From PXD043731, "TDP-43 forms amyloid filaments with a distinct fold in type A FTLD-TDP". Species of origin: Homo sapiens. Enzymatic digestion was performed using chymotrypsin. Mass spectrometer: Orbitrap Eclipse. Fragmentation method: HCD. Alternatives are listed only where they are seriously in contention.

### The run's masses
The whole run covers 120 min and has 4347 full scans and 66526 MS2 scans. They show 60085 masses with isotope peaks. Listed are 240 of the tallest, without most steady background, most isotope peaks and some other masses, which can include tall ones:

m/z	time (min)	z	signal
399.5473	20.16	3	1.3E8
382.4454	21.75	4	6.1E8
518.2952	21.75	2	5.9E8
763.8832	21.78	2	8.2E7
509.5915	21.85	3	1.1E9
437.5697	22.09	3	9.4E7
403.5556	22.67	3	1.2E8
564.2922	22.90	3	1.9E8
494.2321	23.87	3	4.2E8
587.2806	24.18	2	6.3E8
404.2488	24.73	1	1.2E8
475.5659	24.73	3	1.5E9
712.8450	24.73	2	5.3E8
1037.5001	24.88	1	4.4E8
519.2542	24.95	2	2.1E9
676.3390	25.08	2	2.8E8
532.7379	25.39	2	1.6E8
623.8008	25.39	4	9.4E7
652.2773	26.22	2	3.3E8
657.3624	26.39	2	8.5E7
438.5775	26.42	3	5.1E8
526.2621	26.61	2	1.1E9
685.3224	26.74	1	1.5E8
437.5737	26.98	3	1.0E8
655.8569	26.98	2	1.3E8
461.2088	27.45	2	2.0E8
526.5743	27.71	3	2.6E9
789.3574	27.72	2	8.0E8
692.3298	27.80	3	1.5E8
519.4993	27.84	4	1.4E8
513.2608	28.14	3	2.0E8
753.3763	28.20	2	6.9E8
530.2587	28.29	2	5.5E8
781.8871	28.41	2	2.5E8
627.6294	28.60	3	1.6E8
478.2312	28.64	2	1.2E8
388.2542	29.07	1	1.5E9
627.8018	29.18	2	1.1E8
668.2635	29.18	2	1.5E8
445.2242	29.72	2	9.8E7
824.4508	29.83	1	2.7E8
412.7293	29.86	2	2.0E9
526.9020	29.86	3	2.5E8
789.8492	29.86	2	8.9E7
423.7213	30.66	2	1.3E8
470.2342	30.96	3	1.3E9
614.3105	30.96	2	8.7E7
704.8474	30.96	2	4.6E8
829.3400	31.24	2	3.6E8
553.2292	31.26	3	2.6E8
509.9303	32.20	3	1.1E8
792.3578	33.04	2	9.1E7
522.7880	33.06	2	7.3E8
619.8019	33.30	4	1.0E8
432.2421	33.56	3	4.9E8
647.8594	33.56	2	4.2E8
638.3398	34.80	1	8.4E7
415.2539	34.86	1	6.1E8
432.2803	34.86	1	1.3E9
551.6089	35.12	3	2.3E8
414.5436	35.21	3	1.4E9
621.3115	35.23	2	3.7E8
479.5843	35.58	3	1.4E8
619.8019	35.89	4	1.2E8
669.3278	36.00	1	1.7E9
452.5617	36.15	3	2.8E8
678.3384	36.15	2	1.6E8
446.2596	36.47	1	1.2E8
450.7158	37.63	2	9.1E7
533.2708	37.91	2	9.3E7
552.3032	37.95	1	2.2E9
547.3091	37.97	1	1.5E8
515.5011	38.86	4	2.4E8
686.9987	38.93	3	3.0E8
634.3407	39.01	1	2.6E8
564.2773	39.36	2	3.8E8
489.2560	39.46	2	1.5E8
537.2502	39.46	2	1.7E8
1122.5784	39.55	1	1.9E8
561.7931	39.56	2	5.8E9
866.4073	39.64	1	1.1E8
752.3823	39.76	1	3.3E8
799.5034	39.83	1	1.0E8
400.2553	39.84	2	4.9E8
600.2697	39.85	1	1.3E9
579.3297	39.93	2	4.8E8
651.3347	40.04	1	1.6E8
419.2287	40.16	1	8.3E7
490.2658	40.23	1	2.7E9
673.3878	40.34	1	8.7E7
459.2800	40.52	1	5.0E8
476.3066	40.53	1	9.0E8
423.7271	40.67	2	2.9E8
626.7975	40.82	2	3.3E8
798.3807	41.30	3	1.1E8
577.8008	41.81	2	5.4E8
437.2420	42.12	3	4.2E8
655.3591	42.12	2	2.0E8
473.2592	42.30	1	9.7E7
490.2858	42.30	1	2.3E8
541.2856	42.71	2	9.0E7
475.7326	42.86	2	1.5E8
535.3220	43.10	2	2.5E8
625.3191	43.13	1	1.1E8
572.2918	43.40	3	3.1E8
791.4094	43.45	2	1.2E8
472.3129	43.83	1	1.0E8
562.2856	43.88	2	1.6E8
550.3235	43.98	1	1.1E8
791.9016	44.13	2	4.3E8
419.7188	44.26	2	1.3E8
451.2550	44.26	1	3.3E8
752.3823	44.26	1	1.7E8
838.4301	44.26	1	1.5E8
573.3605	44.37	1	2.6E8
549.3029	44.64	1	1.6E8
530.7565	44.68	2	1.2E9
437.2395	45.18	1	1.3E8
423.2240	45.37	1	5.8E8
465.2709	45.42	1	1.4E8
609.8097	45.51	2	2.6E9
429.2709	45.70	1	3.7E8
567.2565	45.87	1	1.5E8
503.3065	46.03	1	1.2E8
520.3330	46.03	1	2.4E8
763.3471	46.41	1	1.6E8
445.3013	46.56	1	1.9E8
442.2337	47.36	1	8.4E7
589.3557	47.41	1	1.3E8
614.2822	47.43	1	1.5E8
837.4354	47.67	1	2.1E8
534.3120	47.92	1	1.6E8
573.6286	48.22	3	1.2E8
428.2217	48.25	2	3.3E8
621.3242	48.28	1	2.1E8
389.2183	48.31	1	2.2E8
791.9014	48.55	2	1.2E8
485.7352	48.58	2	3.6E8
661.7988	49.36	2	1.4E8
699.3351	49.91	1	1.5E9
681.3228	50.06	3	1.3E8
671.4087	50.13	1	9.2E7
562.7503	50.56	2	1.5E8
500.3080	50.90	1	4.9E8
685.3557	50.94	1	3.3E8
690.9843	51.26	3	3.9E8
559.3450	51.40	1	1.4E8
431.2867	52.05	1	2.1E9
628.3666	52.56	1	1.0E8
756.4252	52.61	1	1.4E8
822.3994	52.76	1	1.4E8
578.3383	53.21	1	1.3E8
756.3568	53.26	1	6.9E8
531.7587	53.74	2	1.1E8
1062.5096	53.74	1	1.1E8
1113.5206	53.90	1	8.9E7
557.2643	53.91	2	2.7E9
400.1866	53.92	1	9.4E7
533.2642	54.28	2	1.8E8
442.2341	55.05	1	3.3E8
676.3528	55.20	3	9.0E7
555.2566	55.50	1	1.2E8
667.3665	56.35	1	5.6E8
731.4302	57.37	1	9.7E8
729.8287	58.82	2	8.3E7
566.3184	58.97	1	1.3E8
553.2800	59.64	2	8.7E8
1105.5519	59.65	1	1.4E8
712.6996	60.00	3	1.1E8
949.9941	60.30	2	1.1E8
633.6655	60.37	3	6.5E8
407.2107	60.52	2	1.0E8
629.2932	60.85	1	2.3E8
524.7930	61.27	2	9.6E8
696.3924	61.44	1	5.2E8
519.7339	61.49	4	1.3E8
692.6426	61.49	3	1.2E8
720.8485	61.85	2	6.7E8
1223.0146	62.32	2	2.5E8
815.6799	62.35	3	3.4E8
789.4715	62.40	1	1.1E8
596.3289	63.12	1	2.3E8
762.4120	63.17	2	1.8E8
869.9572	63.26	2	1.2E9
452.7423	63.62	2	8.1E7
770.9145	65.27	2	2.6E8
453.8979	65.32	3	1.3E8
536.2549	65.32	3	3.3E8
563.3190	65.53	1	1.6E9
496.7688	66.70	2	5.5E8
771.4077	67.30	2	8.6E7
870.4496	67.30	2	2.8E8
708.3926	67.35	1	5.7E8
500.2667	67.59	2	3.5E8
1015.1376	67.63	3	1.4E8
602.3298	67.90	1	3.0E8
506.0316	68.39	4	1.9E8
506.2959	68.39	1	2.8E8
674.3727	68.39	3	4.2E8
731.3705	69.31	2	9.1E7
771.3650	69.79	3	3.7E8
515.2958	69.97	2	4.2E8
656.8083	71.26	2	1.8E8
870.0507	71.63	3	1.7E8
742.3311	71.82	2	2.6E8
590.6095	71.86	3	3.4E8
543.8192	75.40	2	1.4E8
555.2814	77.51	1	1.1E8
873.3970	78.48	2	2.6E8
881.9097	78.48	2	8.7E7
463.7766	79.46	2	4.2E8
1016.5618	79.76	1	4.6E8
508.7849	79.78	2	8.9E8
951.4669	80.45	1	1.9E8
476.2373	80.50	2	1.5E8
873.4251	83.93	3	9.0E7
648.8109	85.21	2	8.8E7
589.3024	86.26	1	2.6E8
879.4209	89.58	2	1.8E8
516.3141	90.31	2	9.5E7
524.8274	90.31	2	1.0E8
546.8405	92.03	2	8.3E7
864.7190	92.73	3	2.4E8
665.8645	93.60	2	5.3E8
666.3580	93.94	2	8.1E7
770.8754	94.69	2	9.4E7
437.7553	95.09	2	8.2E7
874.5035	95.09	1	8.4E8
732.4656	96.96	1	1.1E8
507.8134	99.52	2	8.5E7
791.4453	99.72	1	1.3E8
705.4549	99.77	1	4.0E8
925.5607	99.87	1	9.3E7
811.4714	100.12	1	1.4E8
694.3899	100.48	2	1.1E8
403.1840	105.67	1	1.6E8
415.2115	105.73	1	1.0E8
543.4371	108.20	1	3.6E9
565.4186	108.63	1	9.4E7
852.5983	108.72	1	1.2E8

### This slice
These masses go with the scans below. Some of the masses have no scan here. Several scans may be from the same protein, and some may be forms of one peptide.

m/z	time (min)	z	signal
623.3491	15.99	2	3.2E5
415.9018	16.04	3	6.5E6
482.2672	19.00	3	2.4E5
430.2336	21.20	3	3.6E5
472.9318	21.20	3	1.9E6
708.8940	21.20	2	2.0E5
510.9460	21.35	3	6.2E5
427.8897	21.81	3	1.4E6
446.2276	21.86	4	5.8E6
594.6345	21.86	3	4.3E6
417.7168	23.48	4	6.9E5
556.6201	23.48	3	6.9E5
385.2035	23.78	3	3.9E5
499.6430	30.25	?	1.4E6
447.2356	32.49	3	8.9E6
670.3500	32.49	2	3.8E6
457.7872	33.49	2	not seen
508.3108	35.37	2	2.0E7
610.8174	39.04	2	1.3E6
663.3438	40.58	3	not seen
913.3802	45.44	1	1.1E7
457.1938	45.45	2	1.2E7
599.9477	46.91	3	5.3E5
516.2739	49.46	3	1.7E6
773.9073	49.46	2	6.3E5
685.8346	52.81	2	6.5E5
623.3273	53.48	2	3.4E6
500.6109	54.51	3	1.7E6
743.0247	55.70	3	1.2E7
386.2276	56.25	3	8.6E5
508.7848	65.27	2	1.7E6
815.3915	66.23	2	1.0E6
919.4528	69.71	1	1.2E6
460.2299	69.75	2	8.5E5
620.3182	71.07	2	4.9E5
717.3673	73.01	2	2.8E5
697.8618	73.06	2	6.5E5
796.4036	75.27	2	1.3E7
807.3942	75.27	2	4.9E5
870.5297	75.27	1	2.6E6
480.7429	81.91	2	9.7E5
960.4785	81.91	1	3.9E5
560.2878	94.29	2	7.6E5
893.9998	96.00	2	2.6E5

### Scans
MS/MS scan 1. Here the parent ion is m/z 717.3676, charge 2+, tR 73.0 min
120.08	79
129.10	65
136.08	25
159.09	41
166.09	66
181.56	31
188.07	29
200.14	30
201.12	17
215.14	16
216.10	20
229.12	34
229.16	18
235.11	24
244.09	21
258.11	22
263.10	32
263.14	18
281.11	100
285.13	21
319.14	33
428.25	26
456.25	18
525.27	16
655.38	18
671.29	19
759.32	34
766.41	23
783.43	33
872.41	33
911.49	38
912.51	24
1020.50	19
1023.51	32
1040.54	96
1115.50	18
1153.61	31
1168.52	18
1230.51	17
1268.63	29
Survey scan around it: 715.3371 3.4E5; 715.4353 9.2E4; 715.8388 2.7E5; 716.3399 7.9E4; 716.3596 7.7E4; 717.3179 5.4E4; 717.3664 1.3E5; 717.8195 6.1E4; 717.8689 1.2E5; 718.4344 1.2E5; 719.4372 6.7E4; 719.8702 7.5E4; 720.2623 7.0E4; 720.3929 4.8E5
Fragment matches: 166.09 (y1+ +F), 281.11 (y2+ +D), 200.14 (b2+ +AK), 428.25 (b4+ +LD), 655.38 (b6+ +NL), 783.43 (b7+ +Q), 911.49 (b8+ +Q), 456.25 (b8++), 1040.54 (b9+ +E), 1153.61 (b10+ +I), 1268.63 (b11+ +D), 263.10 (y2-H2O+), 525.27 (b5-NH3+), 766.41 (b7-NH3+), 1023.51 (b9-NH3+), 201.12 (internal LD-CO), 229.12 (internal LD), 258.11 (internal QE), 120.08 (immonium F)
Top candidate: AKLDNLQQEIDF - firm, 99%
Source protein: Keratin, type II cytoskeletal 1 (KRT1, P04264) (or a close relative)

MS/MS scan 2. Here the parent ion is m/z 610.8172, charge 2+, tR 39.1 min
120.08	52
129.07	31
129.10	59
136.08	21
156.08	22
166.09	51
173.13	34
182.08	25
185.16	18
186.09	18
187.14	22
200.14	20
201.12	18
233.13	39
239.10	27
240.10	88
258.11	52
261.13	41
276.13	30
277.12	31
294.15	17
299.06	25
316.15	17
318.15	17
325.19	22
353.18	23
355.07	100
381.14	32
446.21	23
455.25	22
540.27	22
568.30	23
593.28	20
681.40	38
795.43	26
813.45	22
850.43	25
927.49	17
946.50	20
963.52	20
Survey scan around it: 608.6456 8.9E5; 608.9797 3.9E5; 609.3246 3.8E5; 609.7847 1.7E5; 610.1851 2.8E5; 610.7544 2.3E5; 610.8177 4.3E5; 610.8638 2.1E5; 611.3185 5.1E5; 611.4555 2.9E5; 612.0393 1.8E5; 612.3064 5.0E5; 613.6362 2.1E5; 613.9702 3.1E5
Fragment matches: 166.09 (y1+ +F), 294.15 (y2+ +Q), 963.52 (y8+), 258.11 (b2+ +EQ), 813.45 (b7+), 927.49 (b8+ +N), 276.13 (y2-H2O+), 277.12 (y2-NH3+), 946.50 (y8-NH3+), 240.10 (b2-H2O+), 353.18 (b3-H2O+), 568.30 (b5-H2O+), 681.40 (b6-H2O+), 795.43 (b7-H2O+), 455.25 (b8-H2O++), 173.13 (internal SL-CO), 201.12 (internal SL), 120.08 (immonium F)
Top candidate: EQIKSLNNQF - firm, 99%
Source protein: Keratin, type II cytoskeletal 1 (KRT1, P04264) (or a close relative)

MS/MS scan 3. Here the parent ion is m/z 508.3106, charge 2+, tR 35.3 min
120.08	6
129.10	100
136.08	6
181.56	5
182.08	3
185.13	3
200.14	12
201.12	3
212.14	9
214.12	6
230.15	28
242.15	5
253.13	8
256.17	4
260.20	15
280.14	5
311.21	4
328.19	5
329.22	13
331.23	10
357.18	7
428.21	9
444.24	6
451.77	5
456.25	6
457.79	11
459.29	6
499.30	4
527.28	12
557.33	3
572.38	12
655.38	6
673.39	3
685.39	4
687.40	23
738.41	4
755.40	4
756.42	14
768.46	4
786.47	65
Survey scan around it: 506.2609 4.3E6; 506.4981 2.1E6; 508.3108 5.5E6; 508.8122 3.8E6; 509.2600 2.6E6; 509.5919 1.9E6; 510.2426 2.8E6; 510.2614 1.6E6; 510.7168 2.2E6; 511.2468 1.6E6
Fragment matches: 260.20 (y2+ +KL), 331.23 (y3+ +A), 459.29 (y4+ +Q), 572.38 (y5+ +L), 687.40 (y6+ +D), 786.47 (y7+ +V), 457.79 (y8++ +K), 230.15 (b2+ +TK), 329.22 (b3+ +V), 444.24 (b4+ +D), 557.33 (b5+ +L), 685.39 (b6+ +Q), 756.42 (b7+ +A), 768.46 (y7-H2O+), 212.14 (b2-H2O+), 311.21 (b3-H2O+), 738.41 (b7-H2O+), 200.14 (internal AK), 242.15 (internal LQ), 357.18 (internal DLQ), 428.21 (internal DLQA), 456.25 (internal VDLQ)
Top candidate: TKVDLQAKL - firm, 99%
Source protein: Keratin, type II cytoskeletal 1 (KRT1, P04264) (or a close relative)

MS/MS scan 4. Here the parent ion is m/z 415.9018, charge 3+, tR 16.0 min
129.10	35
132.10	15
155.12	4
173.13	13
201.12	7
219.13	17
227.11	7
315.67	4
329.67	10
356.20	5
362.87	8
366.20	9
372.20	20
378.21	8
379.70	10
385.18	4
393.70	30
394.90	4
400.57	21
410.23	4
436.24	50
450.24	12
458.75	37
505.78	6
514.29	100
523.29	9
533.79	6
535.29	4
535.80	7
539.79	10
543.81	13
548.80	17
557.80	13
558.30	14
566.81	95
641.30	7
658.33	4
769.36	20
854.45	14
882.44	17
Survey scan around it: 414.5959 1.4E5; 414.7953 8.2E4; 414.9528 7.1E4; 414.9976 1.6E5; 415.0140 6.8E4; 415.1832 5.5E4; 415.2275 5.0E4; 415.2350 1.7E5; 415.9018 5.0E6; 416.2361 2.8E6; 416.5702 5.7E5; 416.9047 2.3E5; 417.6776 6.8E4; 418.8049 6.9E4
Fragment matches: 132.10 (y1+ +L), 219.13 (y2+ +S), 658.33 (b5+), 329.67 (b5++), 393.70 (b6++ +Q), 450.24 (b7++ +I), 514.29 (b8++ +K), 557.80 (b9++ +S), 201.12 (y2-H2O+), 227.11 (b2-NH3+), 641.30 (b5-NH3+), 769.36 (b6-NH3+), 385.18 (b6-NH3++), 882.44 (b7-NH3+), 505.78 (b8-NH3++), 548.80 (b9-H2O++), 410.23 (prec-NH3+++), 558.30 (b9++ 13C)
Top candidate: SREREQIKSL - firm, 99%
Source protein: Keratin, type II cytoskeletal 1 (KRT1, P04264) (or a close relative)

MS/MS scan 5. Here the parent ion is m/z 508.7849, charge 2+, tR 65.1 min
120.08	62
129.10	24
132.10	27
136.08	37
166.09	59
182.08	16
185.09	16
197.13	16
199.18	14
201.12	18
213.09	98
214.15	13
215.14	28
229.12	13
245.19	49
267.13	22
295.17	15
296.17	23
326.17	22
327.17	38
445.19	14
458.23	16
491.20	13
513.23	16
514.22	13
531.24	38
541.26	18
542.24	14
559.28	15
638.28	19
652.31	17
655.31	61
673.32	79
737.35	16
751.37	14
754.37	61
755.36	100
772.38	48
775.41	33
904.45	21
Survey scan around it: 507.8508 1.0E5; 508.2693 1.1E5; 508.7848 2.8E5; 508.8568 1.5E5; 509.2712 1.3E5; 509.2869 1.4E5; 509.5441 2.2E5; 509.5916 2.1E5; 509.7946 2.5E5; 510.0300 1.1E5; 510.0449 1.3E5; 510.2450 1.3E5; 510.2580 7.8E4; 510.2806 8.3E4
Fragment matches: 132.10 (y1+ +L), 245.19 (y2+ +I), 775.41 (y7+), 458.23 (b4+), 559.28 (b5+ +T), 673.32 (b6+ +N), 772.38 (b7+ +V), 541.26 (b5-H2O+), 542.24 (b5-NH3+), 655.31 (b6-H2O+), 754.37 (b7-H2O+), 755.36 (b7-NH3+), 214.15 (a2+), 201.12 (internal IS)
Top candidate: QISETNVIL - firm, 99%
Source protein: Keratin, type II cytoskeletal 1 (KRT1, P04264) (or a close relative)

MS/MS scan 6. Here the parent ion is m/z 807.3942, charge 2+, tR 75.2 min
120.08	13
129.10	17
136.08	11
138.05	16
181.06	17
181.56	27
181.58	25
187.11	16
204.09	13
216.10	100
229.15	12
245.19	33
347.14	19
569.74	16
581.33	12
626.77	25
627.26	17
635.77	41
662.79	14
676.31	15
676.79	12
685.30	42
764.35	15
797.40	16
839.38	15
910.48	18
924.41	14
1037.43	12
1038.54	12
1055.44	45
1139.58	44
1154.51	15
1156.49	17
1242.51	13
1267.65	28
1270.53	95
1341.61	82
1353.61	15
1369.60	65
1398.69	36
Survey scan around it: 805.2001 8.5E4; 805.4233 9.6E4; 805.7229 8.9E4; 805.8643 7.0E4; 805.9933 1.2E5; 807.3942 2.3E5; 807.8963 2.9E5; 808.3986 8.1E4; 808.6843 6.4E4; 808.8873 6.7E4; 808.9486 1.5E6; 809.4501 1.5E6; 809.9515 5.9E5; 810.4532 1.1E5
Compared with scan 5, the neutral mass is about 597.22 Da heavier. The peaks in common include scan 5's y2+. Shifted by that mass: scan 5's b4+ to 1055.44 (b9+ here), b5+ to 1156.49 (b10+ here), b6+ to 1270.53 (b11+ here), b7+ to 1369.60 (b12+ here).
Fragment matches: 245.19 (y2+ +IL), 797.40 (y7+), 910.48 (y8+ +I), 1038.54 (y9+ +Q), 1139.58 (y10+ +T), 1267.65 (y11+ +Q), 1398.69 (y12+ +M), 216.10 (b2+ +SQ), 347.14 (b3+ +M), 1055.44 (b9+), 1156.49 (b10+ +T), 1270.53 (b11+ +N), 1369.60 (b12+ +V), 1037.43 (b9-H2O+), 1341.61 (a12+)
Top candidate: SQMQTQISETNVIL and a sodium ion in place of a proton (+21.982 Da), position not fixed by the fragments - good, 90%
Source protein: Keratin, type II cytoskeletal 1 (KRT1, P04264) (or a close relative)

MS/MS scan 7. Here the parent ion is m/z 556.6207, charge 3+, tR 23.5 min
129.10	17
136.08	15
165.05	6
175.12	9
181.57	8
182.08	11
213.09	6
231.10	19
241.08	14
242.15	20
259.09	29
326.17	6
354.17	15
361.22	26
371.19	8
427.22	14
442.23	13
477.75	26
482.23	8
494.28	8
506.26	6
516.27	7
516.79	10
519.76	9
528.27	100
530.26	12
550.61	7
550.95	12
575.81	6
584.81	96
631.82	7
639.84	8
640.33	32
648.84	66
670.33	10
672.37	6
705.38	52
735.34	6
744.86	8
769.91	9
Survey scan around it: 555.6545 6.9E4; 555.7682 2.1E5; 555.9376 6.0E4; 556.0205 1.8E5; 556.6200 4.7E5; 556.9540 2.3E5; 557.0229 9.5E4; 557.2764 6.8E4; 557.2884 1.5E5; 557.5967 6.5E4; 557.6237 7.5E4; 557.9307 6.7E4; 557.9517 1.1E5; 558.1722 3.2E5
Fragment matches: 175.12 (y1+ +R), 361.22 (y3+ +SV), 670.33 (y6+ +HGD), 442.23 (y8++ +GR), 477.75 (y9++ +A), 528.27 (y10++ +T), 584.81 (y11++ +I), 648.84 (y12++ +Q), 705.38 (y13++ +L), 769.91 (y14++ +E), 259.09 (b2+ +EE), 519.76 (y10-NH3++), 575.81 (y11-H2O++), 639.84 (y12-H2O++), 640.33 (y12-NH3++), 241.08 (b2-H2O+), 354.17 (b3-H2O+), 482.23 (b4-H2O+), 231.10 (a2+), 550.61 (prec-H2O+++), 550.95 (prec-NH3+++), 242.15 (internal LQ), 371.19 (internal ELQ)
Top candidate: EELQITAGRHGDSVR - firm, 99%
Source protein: Keratin, type II cytoskeletal 1 (KRT1, P04264) (or a close relative)

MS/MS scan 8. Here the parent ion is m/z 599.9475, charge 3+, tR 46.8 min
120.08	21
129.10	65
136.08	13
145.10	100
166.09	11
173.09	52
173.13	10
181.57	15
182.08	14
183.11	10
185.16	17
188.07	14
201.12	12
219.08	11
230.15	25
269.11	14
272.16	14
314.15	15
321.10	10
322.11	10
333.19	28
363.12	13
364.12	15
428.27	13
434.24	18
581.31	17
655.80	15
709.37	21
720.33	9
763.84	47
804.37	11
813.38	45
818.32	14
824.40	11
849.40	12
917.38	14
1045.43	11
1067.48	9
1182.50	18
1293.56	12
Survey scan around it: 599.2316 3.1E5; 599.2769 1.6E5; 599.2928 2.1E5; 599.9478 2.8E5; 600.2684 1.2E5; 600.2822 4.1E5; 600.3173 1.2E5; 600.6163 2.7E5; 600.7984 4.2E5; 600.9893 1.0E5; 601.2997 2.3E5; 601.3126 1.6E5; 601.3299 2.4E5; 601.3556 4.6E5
Fragment matches: 333.19 (y2+ +KW), 434.24 (y3+ +T), 581.31 (y4+ +F), 709.37 (y6+ +GA), 824.40 (y7+ +D), 1067.48 (y9+ +DQ), 1182.50 (y10+ +D), 655.80 (y11++ +K), 720.33 (y12++ +E), 763.84 (y13++ +S), 813.38 (y14++ +V), 173.09 (b2+ +TA), 272.16 (b3+ +V), 1293.56 (y11-NH3+), 804.37 (y14-H2O++), 145.10 (a2+), 230.15 (internal TK), 120.08 (immonium F)
Top candidate: TAVSEKDDQDGAFTKW - firm, 99%
Source protein: Bleomycin hydrolase (BLMH, Q13867)

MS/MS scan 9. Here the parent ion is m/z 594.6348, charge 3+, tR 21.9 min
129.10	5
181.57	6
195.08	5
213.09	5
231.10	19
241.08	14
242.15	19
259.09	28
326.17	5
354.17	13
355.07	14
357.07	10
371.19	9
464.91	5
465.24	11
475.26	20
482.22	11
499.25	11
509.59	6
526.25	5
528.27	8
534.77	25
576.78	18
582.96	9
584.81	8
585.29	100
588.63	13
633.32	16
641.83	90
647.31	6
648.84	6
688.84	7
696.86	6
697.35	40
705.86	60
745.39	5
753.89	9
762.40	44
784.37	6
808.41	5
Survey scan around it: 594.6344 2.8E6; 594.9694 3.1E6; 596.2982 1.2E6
Compared with scan 7, this peptide measures about 114.04 Da heavier. The peaks in common include that scan's b2+. Shifted by that mass, divided by the ion's charge: scan 7's y3+ to 475.26 (y4+ here), y6+ to 784.37 (y7+ here), y8++ to 499.25 (y9++ here), y9++ to 534.77 (y10++ here), y10++ to 585.29 (y11++ here).
Fragment matches: 475.26 (y4+), 647.31 (y6+ +GD), 784.37 (y7+ +H), 499.25 (y9++ +GR), 534.77 (y10++ +A), 585.29 (y11++ +T), 641.83 (y12++ +I), 705.86 (y13++ +Q), 762.40 (y14++ +L), 259.09 (b2+ +EE), 526.25 (y10-NH3++), 576.78 (y11-NH3++), 633.32 (y12-NH3++), 696.86 (y13-H2O++), 753.89 (y14-NH3++), 241.08 (b2-H2O+), 354.17 (b3-H2O+), 482.22 (b4-H2O+), 231.10 (a2+), 588.63 (prec-H2O+++), 242.15 (internal LQ), 371.19 (internal ELQ)
Top candidate: EELQITAGRHGDSVRN - firm, 99%
Source protein: Keratin, type II cytoskeletal 1 (KRT1, P04264) (or a close relative)

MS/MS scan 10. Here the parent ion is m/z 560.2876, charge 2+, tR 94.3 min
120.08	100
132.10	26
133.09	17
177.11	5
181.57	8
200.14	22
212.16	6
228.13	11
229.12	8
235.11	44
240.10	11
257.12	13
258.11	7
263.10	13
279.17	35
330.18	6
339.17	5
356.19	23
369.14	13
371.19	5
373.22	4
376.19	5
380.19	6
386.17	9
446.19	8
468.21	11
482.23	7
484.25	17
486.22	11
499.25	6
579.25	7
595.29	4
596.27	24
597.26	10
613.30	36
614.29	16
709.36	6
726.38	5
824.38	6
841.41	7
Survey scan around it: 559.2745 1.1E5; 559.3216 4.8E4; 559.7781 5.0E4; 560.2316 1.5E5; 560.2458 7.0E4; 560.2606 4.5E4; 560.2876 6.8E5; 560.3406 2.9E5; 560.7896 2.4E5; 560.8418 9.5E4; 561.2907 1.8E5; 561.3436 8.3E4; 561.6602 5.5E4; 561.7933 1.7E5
Fragment matches: 132.10 (y1+ +L), 279.17 (y2+ +F), 228.13 (b2+ +NL), 356.19 (b3+ +Q), 484.25 (b4+ +Q), 613.30 (b5+ +E), 726.38 (b6+ +I), 841.41 (b7+ +D), 376.19 (y3-H2O+), 339.17 (b3-NH3+), 595.29 (b5-H2O+), 596.27 (b5-NH3+), 709.36 (b6-NH3+), 824.38 (b7-NH3+), 200.14 (a2+), 229.12 (internal ID), 235.11 (internal DF-CO), 240.10 (internal QE-H2O), 257.12 (internal QQ), 258.11 (internal QE), 263.10 (internal DF), 371.19 (internal QEI), 386.17 (internal QQE), 486.22 (internal QEID), 499.25 (internal LQQE), 120.08 (immonium F)
Top candidate: NLQQEIDFL - firm, 99%
Source protein: Keratin, type II cytoskeletal 1 (KRT1, P04264) (or a close relative)

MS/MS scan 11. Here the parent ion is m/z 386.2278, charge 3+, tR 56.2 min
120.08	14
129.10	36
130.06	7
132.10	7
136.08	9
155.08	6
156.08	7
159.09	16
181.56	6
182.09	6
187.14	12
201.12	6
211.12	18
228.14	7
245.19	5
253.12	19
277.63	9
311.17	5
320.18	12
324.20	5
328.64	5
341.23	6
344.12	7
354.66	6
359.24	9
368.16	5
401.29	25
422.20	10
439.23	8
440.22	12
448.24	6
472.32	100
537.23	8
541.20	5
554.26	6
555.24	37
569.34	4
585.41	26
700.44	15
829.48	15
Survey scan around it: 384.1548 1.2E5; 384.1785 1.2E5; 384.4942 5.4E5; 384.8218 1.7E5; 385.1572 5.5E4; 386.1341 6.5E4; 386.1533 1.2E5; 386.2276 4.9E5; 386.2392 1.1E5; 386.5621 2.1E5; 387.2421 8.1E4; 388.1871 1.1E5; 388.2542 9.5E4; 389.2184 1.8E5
Fragment matches: 132.10 (y1+ +L), 245.19 (y2+ +L), 401.29 (y3+ +R), 472.32 (y4+ +A), 585.41 (y5+ +L), 700.44 (y6+ +D), 829.48 (y7+ +E), 182.09 (b2-H2O+), 311.17 (b3-NH3+), 439.23 (b4-H2O+), 440.22 (b4-NH3+), 554.26 (b5-H2O+), 555.24 (b5-NH3+), 277.63 (b5-H2O++), 448.24 (b8-NH3++), 228.14 (internal AR), 341.23 (internal LAR)
Top candidate: QAKEDLARLL - firm, 99%
Source protein: Keratin, type II cytoskeletal 1 (KRT1, P04264) (or a close relative)

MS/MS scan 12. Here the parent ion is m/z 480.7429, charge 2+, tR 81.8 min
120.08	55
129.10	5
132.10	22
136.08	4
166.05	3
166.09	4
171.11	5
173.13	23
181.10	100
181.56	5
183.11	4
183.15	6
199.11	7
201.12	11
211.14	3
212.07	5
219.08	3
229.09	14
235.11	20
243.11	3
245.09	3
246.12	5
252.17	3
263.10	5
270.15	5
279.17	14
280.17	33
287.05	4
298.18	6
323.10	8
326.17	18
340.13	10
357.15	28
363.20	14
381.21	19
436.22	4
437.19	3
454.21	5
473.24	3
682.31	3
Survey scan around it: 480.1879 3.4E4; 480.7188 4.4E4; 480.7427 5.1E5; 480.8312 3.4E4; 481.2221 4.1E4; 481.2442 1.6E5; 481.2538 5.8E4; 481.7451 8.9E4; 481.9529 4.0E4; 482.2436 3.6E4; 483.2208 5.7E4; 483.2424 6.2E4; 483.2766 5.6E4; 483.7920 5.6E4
Fragment matches: 132.10 (y1+ +L), 279.17 (y2+ +F), 229.09 (b2+ +NN), 357.15 (b3+ +Q), 682.31 (b6+ +PID), 212.07 (b2-NH3+), 340.13 (b3-NH3+), 326.17 (internal PID), 473.24 (internal PIDF), 120.08 (immonium F)
Top candidate: NNQPIDFL - firm, 98%
Source protein: Bleomycin hydrolase (BLMH, Q13867)

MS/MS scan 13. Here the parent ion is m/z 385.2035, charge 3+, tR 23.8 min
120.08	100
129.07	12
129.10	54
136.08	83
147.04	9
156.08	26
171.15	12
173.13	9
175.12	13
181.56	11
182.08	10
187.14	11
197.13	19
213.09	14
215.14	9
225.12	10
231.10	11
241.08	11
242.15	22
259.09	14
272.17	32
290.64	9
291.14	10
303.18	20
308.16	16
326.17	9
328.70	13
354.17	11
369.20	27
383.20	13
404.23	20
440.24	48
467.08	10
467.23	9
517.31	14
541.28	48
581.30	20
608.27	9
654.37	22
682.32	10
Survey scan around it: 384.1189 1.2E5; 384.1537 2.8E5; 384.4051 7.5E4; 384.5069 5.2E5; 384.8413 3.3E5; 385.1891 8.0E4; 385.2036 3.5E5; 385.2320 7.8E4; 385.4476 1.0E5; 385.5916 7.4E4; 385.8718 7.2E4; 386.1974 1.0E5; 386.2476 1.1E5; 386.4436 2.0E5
Fragment matches: 156.08 (y1+ +H), 369.20 (y3+ +GR), 440.24 (y4+ +A), 541.28 (y5+ +T), 654.37 (y6+ +I), 259.09 (b2+ +EE), 383.20 (y7-NH3++), 241.08 (b2-H2O+), 354.17 (b3-H2O+), 231.10 (a2+)
Top candidate: EELQITAGRH - firm, 99%
Source protein: Keratin, type II cytoskeletal 1 (KRT1, P04264) (or a close relative)

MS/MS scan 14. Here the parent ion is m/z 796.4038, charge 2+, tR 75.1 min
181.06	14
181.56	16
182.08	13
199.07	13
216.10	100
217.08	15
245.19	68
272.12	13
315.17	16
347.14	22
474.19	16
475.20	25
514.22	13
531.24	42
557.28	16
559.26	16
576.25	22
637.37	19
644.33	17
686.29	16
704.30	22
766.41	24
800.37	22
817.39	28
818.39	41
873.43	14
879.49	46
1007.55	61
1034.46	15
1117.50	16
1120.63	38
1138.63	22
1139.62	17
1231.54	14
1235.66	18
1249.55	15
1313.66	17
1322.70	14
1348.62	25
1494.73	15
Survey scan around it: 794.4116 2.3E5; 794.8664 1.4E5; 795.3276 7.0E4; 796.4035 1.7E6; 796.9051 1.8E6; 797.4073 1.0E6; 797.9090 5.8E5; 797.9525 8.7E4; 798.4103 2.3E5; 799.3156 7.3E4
Compared with scan 6, the neutral mass is about 21.98 Da lighter. Shared peaks include scan 6's b2+, b3+ and y2+.
Fragment matches: 245.19 (y2+ +IL), 216.10 (b2+ +SQ), 347.14 (b3+ +M), 475.20 (b4+ +Q), 576.25 (b5+ +T), 704.30 (b6+ +Q), 817.39 (b7+ +I), 199.07 (b2-NH3+), 686.29 (b6-H2O+), 315.17 (internal TNV)
Top candidate: SQMQTQISETNVIL - firm, 99%
Source protein: Keratin, type II cytoskeletal 1 (KRT1, P04264) (or a close relative)

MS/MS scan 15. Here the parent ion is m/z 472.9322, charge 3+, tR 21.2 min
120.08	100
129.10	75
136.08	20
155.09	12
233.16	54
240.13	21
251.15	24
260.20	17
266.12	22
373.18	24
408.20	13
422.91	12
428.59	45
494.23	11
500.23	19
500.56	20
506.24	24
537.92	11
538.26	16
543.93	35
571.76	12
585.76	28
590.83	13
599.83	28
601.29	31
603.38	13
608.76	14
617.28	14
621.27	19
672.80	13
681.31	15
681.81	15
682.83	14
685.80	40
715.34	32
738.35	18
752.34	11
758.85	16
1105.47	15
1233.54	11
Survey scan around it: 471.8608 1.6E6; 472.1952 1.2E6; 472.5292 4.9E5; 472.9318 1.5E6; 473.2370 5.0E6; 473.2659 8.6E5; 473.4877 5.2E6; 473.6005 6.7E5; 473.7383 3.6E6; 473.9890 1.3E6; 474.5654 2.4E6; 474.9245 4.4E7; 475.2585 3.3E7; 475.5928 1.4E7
Fragment matches: 603.38 (y5+), 373.18 (b3+ +RSE), 601.29 (b5+ +ID), 715.34 (b6+ +N), 599.83 (b10++), 590.83 (b10-H2O++)
Top candidate: RSEIDNVKKQIS - good, 90%
Source protein: Keratin, type II cytoskeletal 1 (KRT1, P04264) (or a close relative)

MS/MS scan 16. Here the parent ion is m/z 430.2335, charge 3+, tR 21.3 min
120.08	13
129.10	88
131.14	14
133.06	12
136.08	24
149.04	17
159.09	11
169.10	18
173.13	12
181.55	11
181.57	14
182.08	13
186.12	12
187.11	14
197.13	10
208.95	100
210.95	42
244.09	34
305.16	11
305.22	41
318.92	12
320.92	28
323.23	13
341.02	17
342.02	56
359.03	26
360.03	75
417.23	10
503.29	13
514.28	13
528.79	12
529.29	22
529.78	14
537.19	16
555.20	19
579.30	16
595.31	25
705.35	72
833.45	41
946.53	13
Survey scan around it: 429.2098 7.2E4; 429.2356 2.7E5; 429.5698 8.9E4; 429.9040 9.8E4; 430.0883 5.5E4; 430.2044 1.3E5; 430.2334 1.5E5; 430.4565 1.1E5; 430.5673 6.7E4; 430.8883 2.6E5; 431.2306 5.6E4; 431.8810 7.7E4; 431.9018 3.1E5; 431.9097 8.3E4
Fragment matches: 503.29 (y4+), 705.35 (y6+ +SD), 833.45 (y7+ +K), 417.23 (y7++), 946.53 (y8+ +L), 595.31 (y10++ +DQ), 579.30 (b10++), 528.79 (y9-H2O++), 529.29 (y9-NH3++), 187.11 (a2+)
Top candidate: VDQLKSDQSRL - firm, 99%
Source protein: Keratin, type II cytoskeletal 1 (KRT1, P04264) (or a close relative)

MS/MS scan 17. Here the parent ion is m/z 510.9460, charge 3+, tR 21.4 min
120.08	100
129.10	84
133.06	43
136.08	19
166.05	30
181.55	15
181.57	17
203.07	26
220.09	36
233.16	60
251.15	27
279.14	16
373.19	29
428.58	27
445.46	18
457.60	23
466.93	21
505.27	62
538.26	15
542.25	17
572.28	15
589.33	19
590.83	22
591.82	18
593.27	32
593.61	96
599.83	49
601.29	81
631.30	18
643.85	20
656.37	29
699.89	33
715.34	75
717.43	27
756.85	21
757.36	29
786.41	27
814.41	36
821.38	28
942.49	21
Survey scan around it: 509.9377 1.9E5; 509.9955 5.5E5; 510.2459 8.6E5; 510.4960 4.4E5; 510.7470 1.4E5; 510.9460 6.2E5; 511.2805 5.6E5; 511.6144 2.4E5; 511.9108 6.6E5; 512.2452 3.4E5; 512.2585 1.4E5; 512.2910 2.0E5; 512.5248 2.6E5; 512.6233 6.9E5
Compared with scan 15, the neutral mass is about 114.04 Da heavier. The peaks in common include scan 15's b3+, b5+, b6+ and b10++. Shifted by that mass: that scan's y5+ to 717.43 (y6+ here).
Fragment matches: 133.06 (y1+ +N), 220.09 (y2+ +S), 589.33 (y5+ +KQI), 717.43 (y6+ +K), 373.19 (b3+ +RSE), 601.29 (b5+ +ID), 715.34 (b6+ +N), 814.41 (b7+ +V), 942.49 (b8+ +K), 599.83 (b10++ +KQ), 656.37 (b11++ +I), 699.89 (b12++ +S), 203.07 (y2-NH3+), 590.83 (b10-H2O++), 786.41 (a7+), 505.27 (prec-NH3+++)
Top candidate: RSEIDNVKKQISN - firm, 99%
Source protein: Keratin, type II cytoskeletal 1 (KRT1, P04264) (or a close relative)

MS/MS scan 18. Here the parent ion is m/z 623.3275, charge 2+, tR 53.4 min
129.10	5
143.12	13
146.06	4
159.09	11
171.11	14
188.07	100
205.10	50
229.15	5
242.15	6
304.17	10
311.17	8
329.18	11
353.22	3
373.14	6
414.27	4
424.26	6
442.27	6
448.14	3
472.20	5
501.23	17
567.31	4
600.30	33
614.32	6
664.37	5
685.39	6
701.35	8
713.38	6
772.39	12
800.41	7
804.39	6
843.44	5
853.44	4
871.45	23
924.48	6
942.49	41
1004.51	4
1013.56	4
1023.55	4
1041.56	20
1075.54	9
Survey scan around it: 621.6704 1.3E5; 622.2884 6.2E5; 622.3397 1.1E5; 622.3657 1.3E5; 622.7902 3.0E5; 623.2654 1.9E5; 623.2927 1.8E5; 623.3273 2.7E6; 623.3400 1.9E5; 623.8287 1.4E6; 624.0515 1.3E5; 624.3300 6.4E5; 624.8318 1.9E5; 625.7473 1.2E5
Fragment matches: 205.10 (y1+ +W), 304.17 (y2+ +V), 804.39 (y7+), 1004.51 (y9+ +SI), 1075.54 (y10+ +A), 171.11 (b2+ +VA), 242.15 (b3+ +A), 329.18 (b4+ +S), 442.27 (b5+ +I), 685.39 (b7+ +KD), 871.45 (b9+ +GE), 942.49 (b10+ +A), 1041.56 (b11+ +V), 311.17 (b4-H2O+), 424.26 (b5-H2O+), 853.44 (b9-H2O+), 924.48 (b10-H2O+), 1023.55 (b11-H2O+), 143.12 (a2+), 414.27 (a5+), 1013.56 (a11+), 614.32 (prec-H2O++), 373.14 (internal DGEA), 159.09 (immonium W)
Top candidate: VAASIKDGEAVW - firm, 99%
Source protein: Bleomycin hydrolase (BLMH, Q13867)

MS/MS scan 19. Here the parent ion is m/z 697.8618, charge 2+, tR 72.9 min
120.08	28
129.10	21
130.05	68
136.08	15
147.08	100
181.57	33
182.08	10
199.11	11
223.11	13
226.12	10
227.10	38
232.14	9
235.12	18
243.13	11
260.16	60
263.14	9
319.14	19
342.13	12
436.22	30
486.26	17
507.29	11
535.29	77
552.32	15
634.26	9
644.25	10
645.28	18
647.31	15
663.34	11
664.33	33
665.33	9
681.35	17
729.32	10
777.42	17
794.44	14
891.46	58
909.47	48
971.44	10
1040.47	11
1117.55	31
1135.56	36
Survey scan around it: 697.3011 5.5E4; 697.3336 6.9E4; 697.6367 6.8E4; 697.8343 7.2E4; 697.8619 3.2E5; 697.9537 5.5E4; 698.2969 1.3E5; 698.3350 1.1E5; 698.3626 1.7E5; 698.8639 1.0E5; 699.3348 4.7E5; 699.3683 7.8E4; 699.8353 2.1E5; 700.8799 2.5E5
Fragment matches: 147.08 (y1+ +Q), 260.16 (y2+ +I), 486.26 (y4+ +PE), 226.12 (b2+ +QP), 552.32 (b5+ +LNV), 681.35 (b6+ +E), 794.44 (b7+ +I), 909.47 (b8+ +D), 1135.56 (b10+ +PE), 130.05 (y1-NH3+), 243.13 (y2-NH3+), 436.22 (b4-NH3+), 535.29 (b5-NH3+), 663.34 (b6-H2O+), 664.33 (b6-NH3+), 891.46 (b8-H2O+), 1117.55 (b10-H2O+), 199.11 (internal PE-CO), 227.10 (internal PE), 342.13 (internal DPE)
Top candidate: QPLNVEIDPEIQ - firm, 99%
Source protein: Keratin, type II cytoskeletal 1 (KRT1, P04264) (or a close relative)

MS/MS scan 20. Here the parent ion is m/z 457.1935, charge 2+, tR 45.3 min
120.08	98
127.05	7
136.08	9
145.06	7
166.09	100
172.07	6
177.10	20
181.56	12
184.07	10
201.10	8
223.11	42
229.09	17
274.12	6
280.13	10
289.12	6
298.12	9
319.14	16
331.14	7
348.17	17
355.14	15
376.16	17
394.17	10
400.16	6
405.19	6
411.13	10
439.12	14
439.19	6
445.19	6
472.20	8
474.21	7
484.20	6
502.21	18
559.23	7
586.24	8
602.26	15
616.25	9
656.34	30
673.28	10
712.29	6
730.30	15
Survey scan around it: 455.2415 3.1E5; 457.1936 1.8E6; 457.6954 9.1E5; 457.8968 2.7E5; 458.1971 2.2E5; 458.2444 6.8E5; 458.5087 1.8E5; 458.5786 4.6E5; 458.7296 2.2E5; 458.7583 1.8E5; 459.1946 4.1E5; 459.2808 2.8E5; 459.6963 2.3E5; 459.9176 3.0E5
Fragment matches: 166.09 (y1+ +F), 223.11 (y2+ +G), 280.13 (y3+ +G), 394.17 (y5+ +GG), 145.06 (b2+ +GS), 319.14 (y4-H2O+), 127.05 (b2-H2O+), 184.07 (b3-H2O+), 298.12 (b5-H2O+), 355.14 (b6-H2O+), 502.21 (b7-H2O+), 559.23 (b8-H2O+), 616.25 (b9-H2O+), 673.28 (b10-H2O+), 730.30 (b11-H2O+), 172.07 (internal GGG), 229.09 (internal GGGG), 120.08 (immonium F)
Top candidate: GSGGGGFGGGGF - good, 85%; alternatively GGGFGGGSGGGF - speculative, 5%
Different peptides fit this precursor.
Source protein: Keratin, type II cytoskeletal 1 (KRT1, P04264) (or a close relative)

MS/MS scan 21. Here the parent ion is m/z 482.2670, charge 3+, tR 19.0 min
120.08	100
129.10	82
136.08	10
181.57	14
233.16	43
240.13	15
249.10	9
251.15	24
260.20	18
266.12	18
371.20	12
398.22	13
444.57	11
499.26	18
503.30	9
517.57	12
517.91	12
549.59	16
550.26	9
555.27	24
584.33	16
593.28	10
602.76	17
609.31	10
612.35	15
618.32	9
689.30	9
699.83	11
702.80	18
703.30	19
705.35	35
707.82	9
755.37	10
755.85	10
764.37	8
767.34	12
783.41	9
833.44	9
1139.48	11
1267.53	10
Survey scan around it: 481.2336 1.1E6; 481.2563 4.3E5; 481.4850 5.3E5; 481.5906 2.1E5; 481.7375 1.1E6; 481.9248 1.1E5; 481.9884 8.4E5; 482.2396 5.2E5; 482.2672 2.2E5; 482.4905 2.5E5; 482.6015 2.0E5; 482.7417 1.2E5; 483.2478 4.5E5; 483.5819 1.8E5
Compared with scan 16, the neutral mass is about 156.10 Da heavier. Shared peaks include that scan's y4+, y6+ and y7+.
Fragment matches: 503.30 (y4+), 618.32 (y5+ +D), 705.35 (y6+ +S), 833.44 (y7+ +K), 371.20 (b3+ +RVD), 499.26 (b4+ +Q), 612.35 (b5+ +L), 120.08 (b2-NH3++)
Top candidate: RVDQLKSDQSRL - firm, 99%
Source protein: Keratin, type II cytoskeletal 1 (KRT1, P04264) (or a close relative)

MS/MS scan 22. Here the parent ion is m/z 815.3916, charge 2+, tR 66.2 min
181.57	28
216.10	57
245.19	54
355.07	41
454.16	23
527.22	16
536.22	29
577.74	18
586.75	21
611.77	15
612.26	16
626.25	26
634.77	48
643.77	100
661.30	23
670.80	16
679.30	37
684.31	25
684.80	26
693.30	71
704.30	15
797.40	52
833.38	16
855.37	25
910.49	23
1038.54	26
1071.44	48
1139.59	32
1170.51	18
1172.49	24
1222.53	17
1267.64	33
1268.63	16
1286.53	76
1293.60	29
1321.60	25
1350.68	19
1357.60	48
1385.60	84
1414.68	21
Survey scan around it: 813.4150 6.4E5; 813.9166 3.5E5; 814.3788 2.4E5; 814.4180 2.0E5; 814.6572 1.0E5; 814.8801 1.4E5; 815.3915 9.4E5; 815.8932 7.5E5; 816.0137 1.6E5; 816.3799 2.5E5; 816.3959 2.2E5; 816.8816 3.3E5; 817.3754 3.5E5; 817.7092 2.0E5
Relative to scan 6, this peptide measures about 15.99 Da heavier. The peaks in common include that scan's b2+, y2+, y7+, y8+, y9+, y10+ and y11+. Moved by the same mass: scan 6's b9+ to 1071.44, b10+ to 1172.49, b11+ to 1286.53, b12+ to 1385.60, y12+ to 1414.68.
Fragment matches: 245.19 (y2+ +IL), 797.40 (y7+), 910.49 (y8+ +I), 1038.54 (y9+ +Q), 1139.59 (y10+ +T), 1267.64 (y11+ +Q), 1414.68 (y12+ +M[Oxidation]), 216.10 (b2+ +SQ), 833.38 (b7+), 1071.44 (b9+ +SE[Cation:Na]), 1172.49 (b10+ +T), 1286.53 (b11+ +N), 1385.60 (b12+ +V), 1350.68 (y12-CH4SO+), 1222.53 (b11-CH4SO+), 1321.60 (b12-CH4SO+), 1357.60 (a12+), 454.16 (internal SE[Cation:Na]TN)
Top candidate: SQM[Oxidation]QTQISETNVIL plus a sodium ion in place of a proton (+21.982 Da), site not determined - good, 90%
Source protein: Keratin, type II cytoskeletal 1 (KRT1, P04264) (or a close relative)

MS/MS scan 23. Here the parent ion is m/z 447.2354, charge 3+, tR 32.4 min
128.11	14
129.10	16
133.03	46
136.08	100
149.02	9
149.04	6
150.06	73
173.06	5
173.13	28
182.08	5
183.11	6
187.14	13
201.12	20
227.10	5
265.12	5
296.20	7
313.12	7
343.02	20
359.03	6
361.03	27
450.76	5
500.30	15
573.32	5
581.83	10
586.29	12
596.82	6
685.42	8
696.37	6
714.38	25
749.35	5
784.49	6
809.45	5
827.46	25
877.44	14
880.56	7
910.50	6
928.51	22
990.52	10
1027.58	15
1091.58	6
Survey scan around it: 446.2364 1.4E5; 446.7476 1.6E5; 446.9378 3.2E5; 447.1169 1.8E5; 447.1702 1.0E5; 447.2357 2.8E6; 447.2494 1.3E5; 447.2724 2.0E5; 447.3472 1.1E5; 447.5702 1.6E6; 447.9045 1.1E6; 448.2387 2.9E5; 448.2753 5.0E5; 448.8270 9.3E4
Fragment matches: 150.06 (y1+ +M), 313.12 (y2+ +Y), 201.12 (b2+ +VT), 685.42 (b6+), 784.49 (b7+ +V), 1027.58 (b10+ +DGA), 183.11 (b2-H2O+), 296.20 (b3-H2O+), 173.13 (a2+), 173.06 (internal DG), 136.08 (immonium Y)
Top candidate: VTIKKDVDGAYM - good, 90%
Source protein: Keratin, type II cytoskeletal 1 (KRT1, P04264) (or a close relative)

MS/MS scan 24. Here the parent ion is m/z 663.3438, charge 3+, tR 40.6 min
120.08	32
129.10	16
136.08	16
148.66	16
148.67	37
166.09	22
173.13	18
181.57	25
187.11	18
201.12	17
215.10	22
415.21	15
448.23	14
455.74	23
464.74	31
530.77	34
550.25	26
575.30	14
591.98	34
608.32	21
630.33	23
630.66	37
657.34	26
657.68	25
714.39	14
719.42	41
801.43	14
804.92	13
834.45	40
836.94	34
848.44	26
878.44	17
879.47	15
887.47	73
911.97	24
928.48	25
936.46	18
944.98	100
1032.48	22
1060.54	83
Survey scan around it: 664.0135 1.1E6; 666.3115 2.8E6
Fragment matches: 166.09 (y1+ +F), 719.42 (y6+), 834.45 (y7+ +D), 1060.54 (y9+ +PE), 530.77 (y9++), 801.43 (y13++), 836.94 (y14++ +A), 887.47 (y15++ +T), 591.98 (y15+++), 944.98 (y16++ +D), 630.33 (y16+++), 215.10 (b2+ +VD), 928.48 (b8+), 464.74 (b8++), 911.97 (b16++), 936.46 (y16-NH3++), 455.74 (b8-H2O++), 187.11 (a2+), 657.34 (prec-H2O+++), 120.08 (immonium F), 630.66 (y16+++ 13C)
Top candidate: VDTAQRKEPEDGRLVQF - firm, 99%
Source protein: Bleomycin hydrolase (BLMH, Q13867)

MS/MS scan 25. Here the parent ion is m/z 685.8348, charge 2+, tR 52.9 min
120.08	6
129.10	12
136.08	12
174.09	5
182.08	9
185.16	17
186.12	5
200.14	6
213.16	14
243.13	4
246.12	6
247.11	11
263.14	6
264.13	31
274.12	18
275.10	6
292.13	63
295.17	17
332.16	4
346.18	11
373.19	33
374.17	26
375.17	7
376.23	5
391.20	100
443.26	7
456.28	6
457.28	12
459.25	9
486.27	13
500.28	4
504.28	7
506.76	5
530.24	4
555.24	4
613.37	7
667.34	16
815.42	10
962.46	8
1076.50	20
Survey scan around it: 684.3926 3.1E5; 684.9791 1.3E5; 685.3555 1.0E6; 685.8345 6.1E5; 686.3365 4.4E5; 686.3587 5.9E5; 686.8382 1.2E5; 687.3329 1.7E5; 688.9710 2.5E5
Fragment matches: 182.08 (y1+ +Y), 295.17 (y2+ +L), 443.26 (b4+), 500.28 (b5+ +G), 613.37 (b6+ +L), 815.42 (b8+ +SD), 962.46 (b9+ +M[Oxidation]), 1076.50 (b10+ +N), 391.20 (y3-H2O+), 530.24 (b10-NH3++), 174.09 (a2+), 136.08 (immonium Y)
Top candidate: NSKLGLSDM[Oxidation]NLY - firm, 99%
Source protein: Bleomycin hydrolase (BLMH, Q13867)

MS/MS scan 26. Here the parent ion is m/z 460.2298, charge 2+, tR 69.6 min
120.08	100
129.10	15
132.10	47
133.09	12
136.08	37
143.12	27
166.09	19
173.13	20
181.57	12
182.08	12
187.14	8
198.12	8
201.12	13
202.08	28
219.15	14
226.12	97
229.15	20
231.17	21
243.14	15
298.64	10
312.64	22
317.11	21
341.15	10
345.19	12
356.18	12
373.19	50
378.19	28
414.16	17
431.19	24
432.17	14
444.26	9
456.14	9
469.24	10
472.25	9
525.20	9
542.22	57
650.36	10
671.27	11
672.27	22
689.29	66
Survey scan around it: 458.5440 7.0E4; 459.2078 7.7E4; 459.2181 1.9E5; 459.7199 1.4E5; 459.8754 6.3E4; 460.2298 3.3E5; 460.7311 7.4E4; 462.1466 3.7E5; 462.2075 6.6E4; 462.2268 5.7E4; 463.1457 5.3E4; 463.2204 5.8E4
Fragment matches: 132.10 (y1+ +L), 231.17 (y2+ +V), 202.08 (b2+ +NS), 317.11 (b3+ +D), 414.16 (b4+ +P), 542.22 (b5+ +Q), 689.29 (b6+ +F), 198.12 (internal PQ-CO), 226.12 (internal PQ), 341.15 (internal DPQ), 373.19 (internal PQF), 472.25 (internal PQFV), 120.08 (immonium F)
Top candidate: NSDPQFVL - good, 90%
Source protein: Bleomycin hydrolase (BLMH, Q13867)

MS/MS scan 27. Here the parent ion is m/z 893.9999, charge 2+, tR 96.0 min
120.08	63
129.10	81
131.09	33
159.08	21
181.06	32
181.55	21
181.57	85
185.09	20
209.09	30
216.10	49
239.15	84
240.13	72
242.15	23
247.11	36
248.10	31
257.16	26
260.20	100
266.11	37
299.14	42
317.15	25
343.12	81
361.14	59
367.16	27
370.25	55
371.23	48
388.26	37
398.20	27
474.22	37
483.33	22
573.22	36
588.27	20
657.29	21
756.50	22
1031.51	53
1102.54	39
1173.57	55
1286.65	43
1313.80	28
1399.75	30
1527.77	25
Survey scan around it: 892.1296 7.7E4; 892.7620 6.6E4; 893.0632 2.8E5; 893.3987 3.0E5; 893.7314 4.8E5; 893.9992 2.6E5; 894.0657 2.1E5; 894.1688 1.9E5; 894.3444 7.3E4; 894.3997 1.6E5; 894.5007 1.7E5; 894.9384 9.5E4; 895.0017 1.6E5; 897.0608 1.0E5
Fragment matches: 260.20 (y2+ +KL), 388.26 (y3+ +Q), 756.50 (y7+), 1313.80 (y12+), 361.14 (b4+), 474.22 (b5+ +L), 588.27 (b6+ +N), 1031.51 (b10+), 1102.54 (b11+ +A), 1173.57 (b12+ +A), 1286.65 (b13+ +L), 1399.75 (b14+ +I), 1527.77 (b15+ +Q), 370.25 (y3-H2O+), 371.23 (y3-NH3+), 483.33 (y4-H2O+), 343.12 (b4-H2O+), 657.29 (b7-H2O+), 242.15 (internal IQ), 257.16 (internal QK)
Top candidate: [Acetyl]-SSSGLNSEKVAALIQKL - firm, 99%
Source protein: Bleomycin hydrolase (BLMH, Q13867)

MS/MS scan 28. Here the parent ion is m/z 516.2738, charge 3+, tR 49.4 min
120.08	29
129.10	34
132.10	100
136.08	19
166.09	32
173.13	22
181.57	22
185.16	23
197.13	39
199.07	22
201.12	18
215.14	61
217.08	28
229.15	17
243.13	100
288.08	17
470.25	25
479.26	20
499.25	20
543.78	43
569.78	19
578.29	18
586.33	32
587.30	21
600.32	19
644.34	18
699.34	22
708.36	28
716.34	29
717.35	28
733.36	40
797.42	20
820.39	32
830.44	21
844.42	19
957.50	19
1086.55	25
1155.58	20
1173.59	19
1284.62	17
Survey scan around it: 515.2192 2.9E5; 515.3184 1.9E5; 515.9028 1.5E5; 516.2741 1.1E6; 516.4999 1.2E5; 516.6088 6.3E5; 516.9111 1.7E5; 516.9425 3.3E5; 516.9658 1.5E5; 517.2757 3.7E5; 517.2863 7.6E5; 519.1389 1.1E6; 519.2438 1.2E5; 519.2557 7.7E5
Fragment matches: 132.10 (y1+ +L), 716.34 (b7+), 844.42 (b8+ +K), 957.50 (b9+ +I), 479.26 (b9++), 1086.55 (b10+ +E), 543.78 (b10++), 600.32 (b11++ +I), 708.36 (b13++ +SE), 243.13 (y2-H2O+), 470.25 (b9-H2O++), 173.13 (internal IS-CO), 199.07 (internal SE-H2O), 201.12 (internal IS), 217.08 (internal SE)
Top candidate: GDSVRNSKIEISEL - good, 90%
Source protein: Keratin, type II cytoskeletal 1 (KRT1, P04264) (or a close relative)

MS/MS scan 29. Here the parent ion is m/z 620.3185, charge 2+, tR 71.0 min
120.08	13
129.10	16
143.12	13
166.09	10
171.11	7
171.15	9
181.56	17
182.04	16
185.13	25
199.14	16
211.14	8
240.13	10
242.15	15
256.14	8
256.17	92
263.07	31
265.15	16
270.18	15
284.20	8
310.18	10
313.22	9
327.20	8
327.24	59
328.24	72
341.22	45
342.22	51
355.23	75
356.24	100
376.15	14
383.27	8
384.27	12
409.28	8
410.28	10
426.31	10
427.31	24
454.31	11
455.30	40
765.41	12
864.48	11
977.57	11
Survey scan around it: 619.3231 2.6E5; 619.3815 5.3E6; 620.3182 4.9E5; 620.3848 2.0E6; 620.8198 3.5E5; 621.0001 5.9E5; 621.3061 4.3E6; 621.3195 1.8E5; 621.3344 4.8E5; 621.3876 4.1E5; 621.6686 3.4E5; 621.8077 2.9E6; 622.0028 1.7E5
Fragment matches: 310.18 (y2+ +KY), 765.41 (y6+), 864.48 (y7+ +V), 977.57 (y8+ +L), 263.07 (b2+ +DM[Oxidation]), 376.15 (b3+ +L)
Top candidate: DM[Oxidation]LVNIVEKY - good, 90%
Source protein: Bleomycin hydrolase (BLMH, Q13867)

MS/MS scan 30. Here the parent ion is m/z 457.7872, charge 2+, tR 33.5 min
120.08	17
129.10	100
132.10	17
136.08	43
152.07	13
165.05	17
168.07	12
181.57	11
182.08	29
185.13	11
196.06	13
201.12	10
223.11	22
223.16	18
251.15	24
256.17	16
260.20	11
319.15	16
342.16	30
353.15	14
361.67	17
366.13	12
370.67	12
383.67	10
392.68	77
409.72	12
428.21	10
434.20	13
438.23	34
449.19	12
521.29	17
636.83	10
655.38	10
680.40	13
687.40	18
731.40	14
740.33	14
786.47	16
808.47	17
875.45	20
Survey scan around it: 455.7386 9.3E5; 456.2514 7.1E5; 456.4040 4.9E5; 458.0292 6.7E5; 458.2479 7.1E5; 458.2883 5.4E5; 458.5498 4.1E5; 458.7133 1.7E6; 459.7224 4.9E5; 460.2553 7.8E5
Relative to scan 3, the neutral mass is about 101.05 Da lighter. Shared peaks include scan 3's y2+, y6+ and y7+. Shifted by that mass: scan 3's b7+ to 655.38 (b6+ here).
Fragment matches: 132.10 (y1+ +L), 260.20 (y2+ +K), 687.40 (y6+), 786.47 (y7+ +V), 655.38 (b6+)
Top candidate: KVDLQAKL - good, 85%; alternatively anything else - speculative, 15%
Source protein: Keratin, type II cytoskeletal 1 (KRT1, P04264) (or a close relative)

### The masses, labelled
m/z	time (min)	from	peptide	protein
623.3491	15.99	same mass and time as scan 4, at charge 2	SREREQIKSL	KRT1 (or a close relative)
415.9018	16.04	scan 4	SREREQIKSL	KRT1 (or a close relative)
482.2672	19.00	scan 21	RVDQLKSDQSRL	KRT1 (or a close relative)
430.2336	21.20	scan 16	VDQLKSDQSRL	KRT1 (or a close relative)
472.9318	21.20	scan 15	RSEIDNVKKQIS	KRT1 (or a close relative)
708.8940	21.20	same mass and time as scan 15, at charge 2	RSEIDNVKKQIS	KRT1 (or a close relative)
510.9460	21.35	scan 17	RSEIDNVKKQISN	KRT1 (or a close relative)
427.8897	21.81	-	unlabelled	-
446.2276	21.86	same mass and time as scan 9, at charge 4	EELQITAGRHGDSVRN	KRT1 (or a close relative)
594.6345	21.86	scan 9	EELQITAGRHGDSVRN	KRT1 (or a close relative)
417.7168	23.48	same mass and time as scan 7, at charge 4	EELQITAGRHGDSVR	KRT1 (or a close relative)
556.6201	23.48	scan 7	EELQITAGRHGDSVR	KRT1 (or a close relative)
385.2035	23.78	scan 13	EELQITAGRH	KRT1 (or a close relative)
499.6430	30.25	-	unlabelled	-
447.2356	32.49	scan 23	VTIKKDVDGAYM	KRT1 (or a close relative)
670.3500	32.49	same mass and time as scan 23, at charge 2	VTIKKDVDGAYM	KRT1 (or a close relative)
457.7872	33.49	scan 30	KVDLQAKL	KRT1 (or a close relative)
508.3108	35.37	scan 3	TKVDLQAKL	KRT1 (or a close relative)
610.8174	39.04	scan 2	EQIKSLNNQF	KRT1 (or a close relative)
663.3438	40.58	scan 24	VDTAQRKEPEDGRLVQF	BLMH
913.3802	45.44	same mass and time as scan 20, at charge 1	GSGGGGFGGGGF	KRT1 (or a close relative)
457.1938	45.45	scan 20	GSGGGGFGGGGF	KRT1 (or a close relative)
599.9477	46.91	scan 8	TAVSEKDDQDGAFTKW	BLMH
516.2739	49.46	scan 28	GDSVRNSKIEISEL	KRT1 (or a close relative)
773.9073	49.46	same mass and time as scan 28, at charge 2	GDSVRNSKIEISEL	KRT1 (or a close relative)
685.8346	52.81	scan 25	NSKLGLSDM[Oxidation]NLY	BLMH
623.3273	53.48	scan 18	VAASIKDGEAVW	BLMH
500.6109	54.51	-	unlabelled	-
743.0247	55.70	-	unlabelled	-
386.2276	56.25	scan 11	QAKEDLARLL	KRT1 (or a close relative)
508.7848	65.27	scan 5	QISETNVIL	KRT1 (or a close relative)
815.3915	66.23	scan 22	SQM[Oxidation]QTQISETNVIL with a sodium ion in place of a proton (+21.982 Da) (unlocalised)	KRT1 (or a close relative)
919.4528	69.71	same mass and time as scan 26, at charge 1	NSDPQFVL	BLMH
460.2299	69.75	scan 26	NSDPQFVL	BLMH
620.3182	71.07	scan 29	DM[Oxidation]LVNIVEKY	BLMH
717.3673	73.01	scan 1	AKLDNLQQEIDF	KRT1 (or a close relative)
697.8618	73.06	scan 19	QPLNVEIDPEIQ	KRT1 (or a close relative)
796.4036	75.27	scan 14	SQMQTQISETNVIL	KRT1 (or a close relative)
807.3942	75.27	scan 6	SQMQTQISETNVIL + a sodium ion in place of a proton (+21.982 Da) (site open)	KRT1 (or a close relative)
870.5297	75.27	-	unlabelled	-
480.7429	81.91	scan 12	NNQPIDFL	BLMH
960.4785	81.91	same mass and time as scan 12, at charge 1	NNQPIDFL	BLMH
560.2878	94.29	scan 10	NLQQEIDFL	KRT1 (or a close relative)
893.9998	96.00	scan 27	[Acetyl]-SSSGLNSEKVAALIQKL	BLMH

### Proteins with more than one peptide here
- Scans 1, 2, 3, 4, 5, 6, 7, 9, 10, 11, 13, 14, 15, 16, 17, 19, 20, 21, 22, 23, 28 and 30: 20 peptides of Keratin, type II cytoskeletal 1 (KRT1, P04264). These scans cover residues 123-134, 163-174, 178-191, 241-252, 285-315, 324-337, 378-401, 409-421 and 453-462 of its 644 residues. 2 of the peptides could also come from a close relative.
- Scans 8, 12, 18, 24, 25, 26, 27 and 29: 8 peptides of Bleomycin hydrolase (BLMH, Q13867). These scans cover residues 2-26, 119-135, 148-157, 301-308, 312-323, 333-344 and 377-392 of its 455 residues.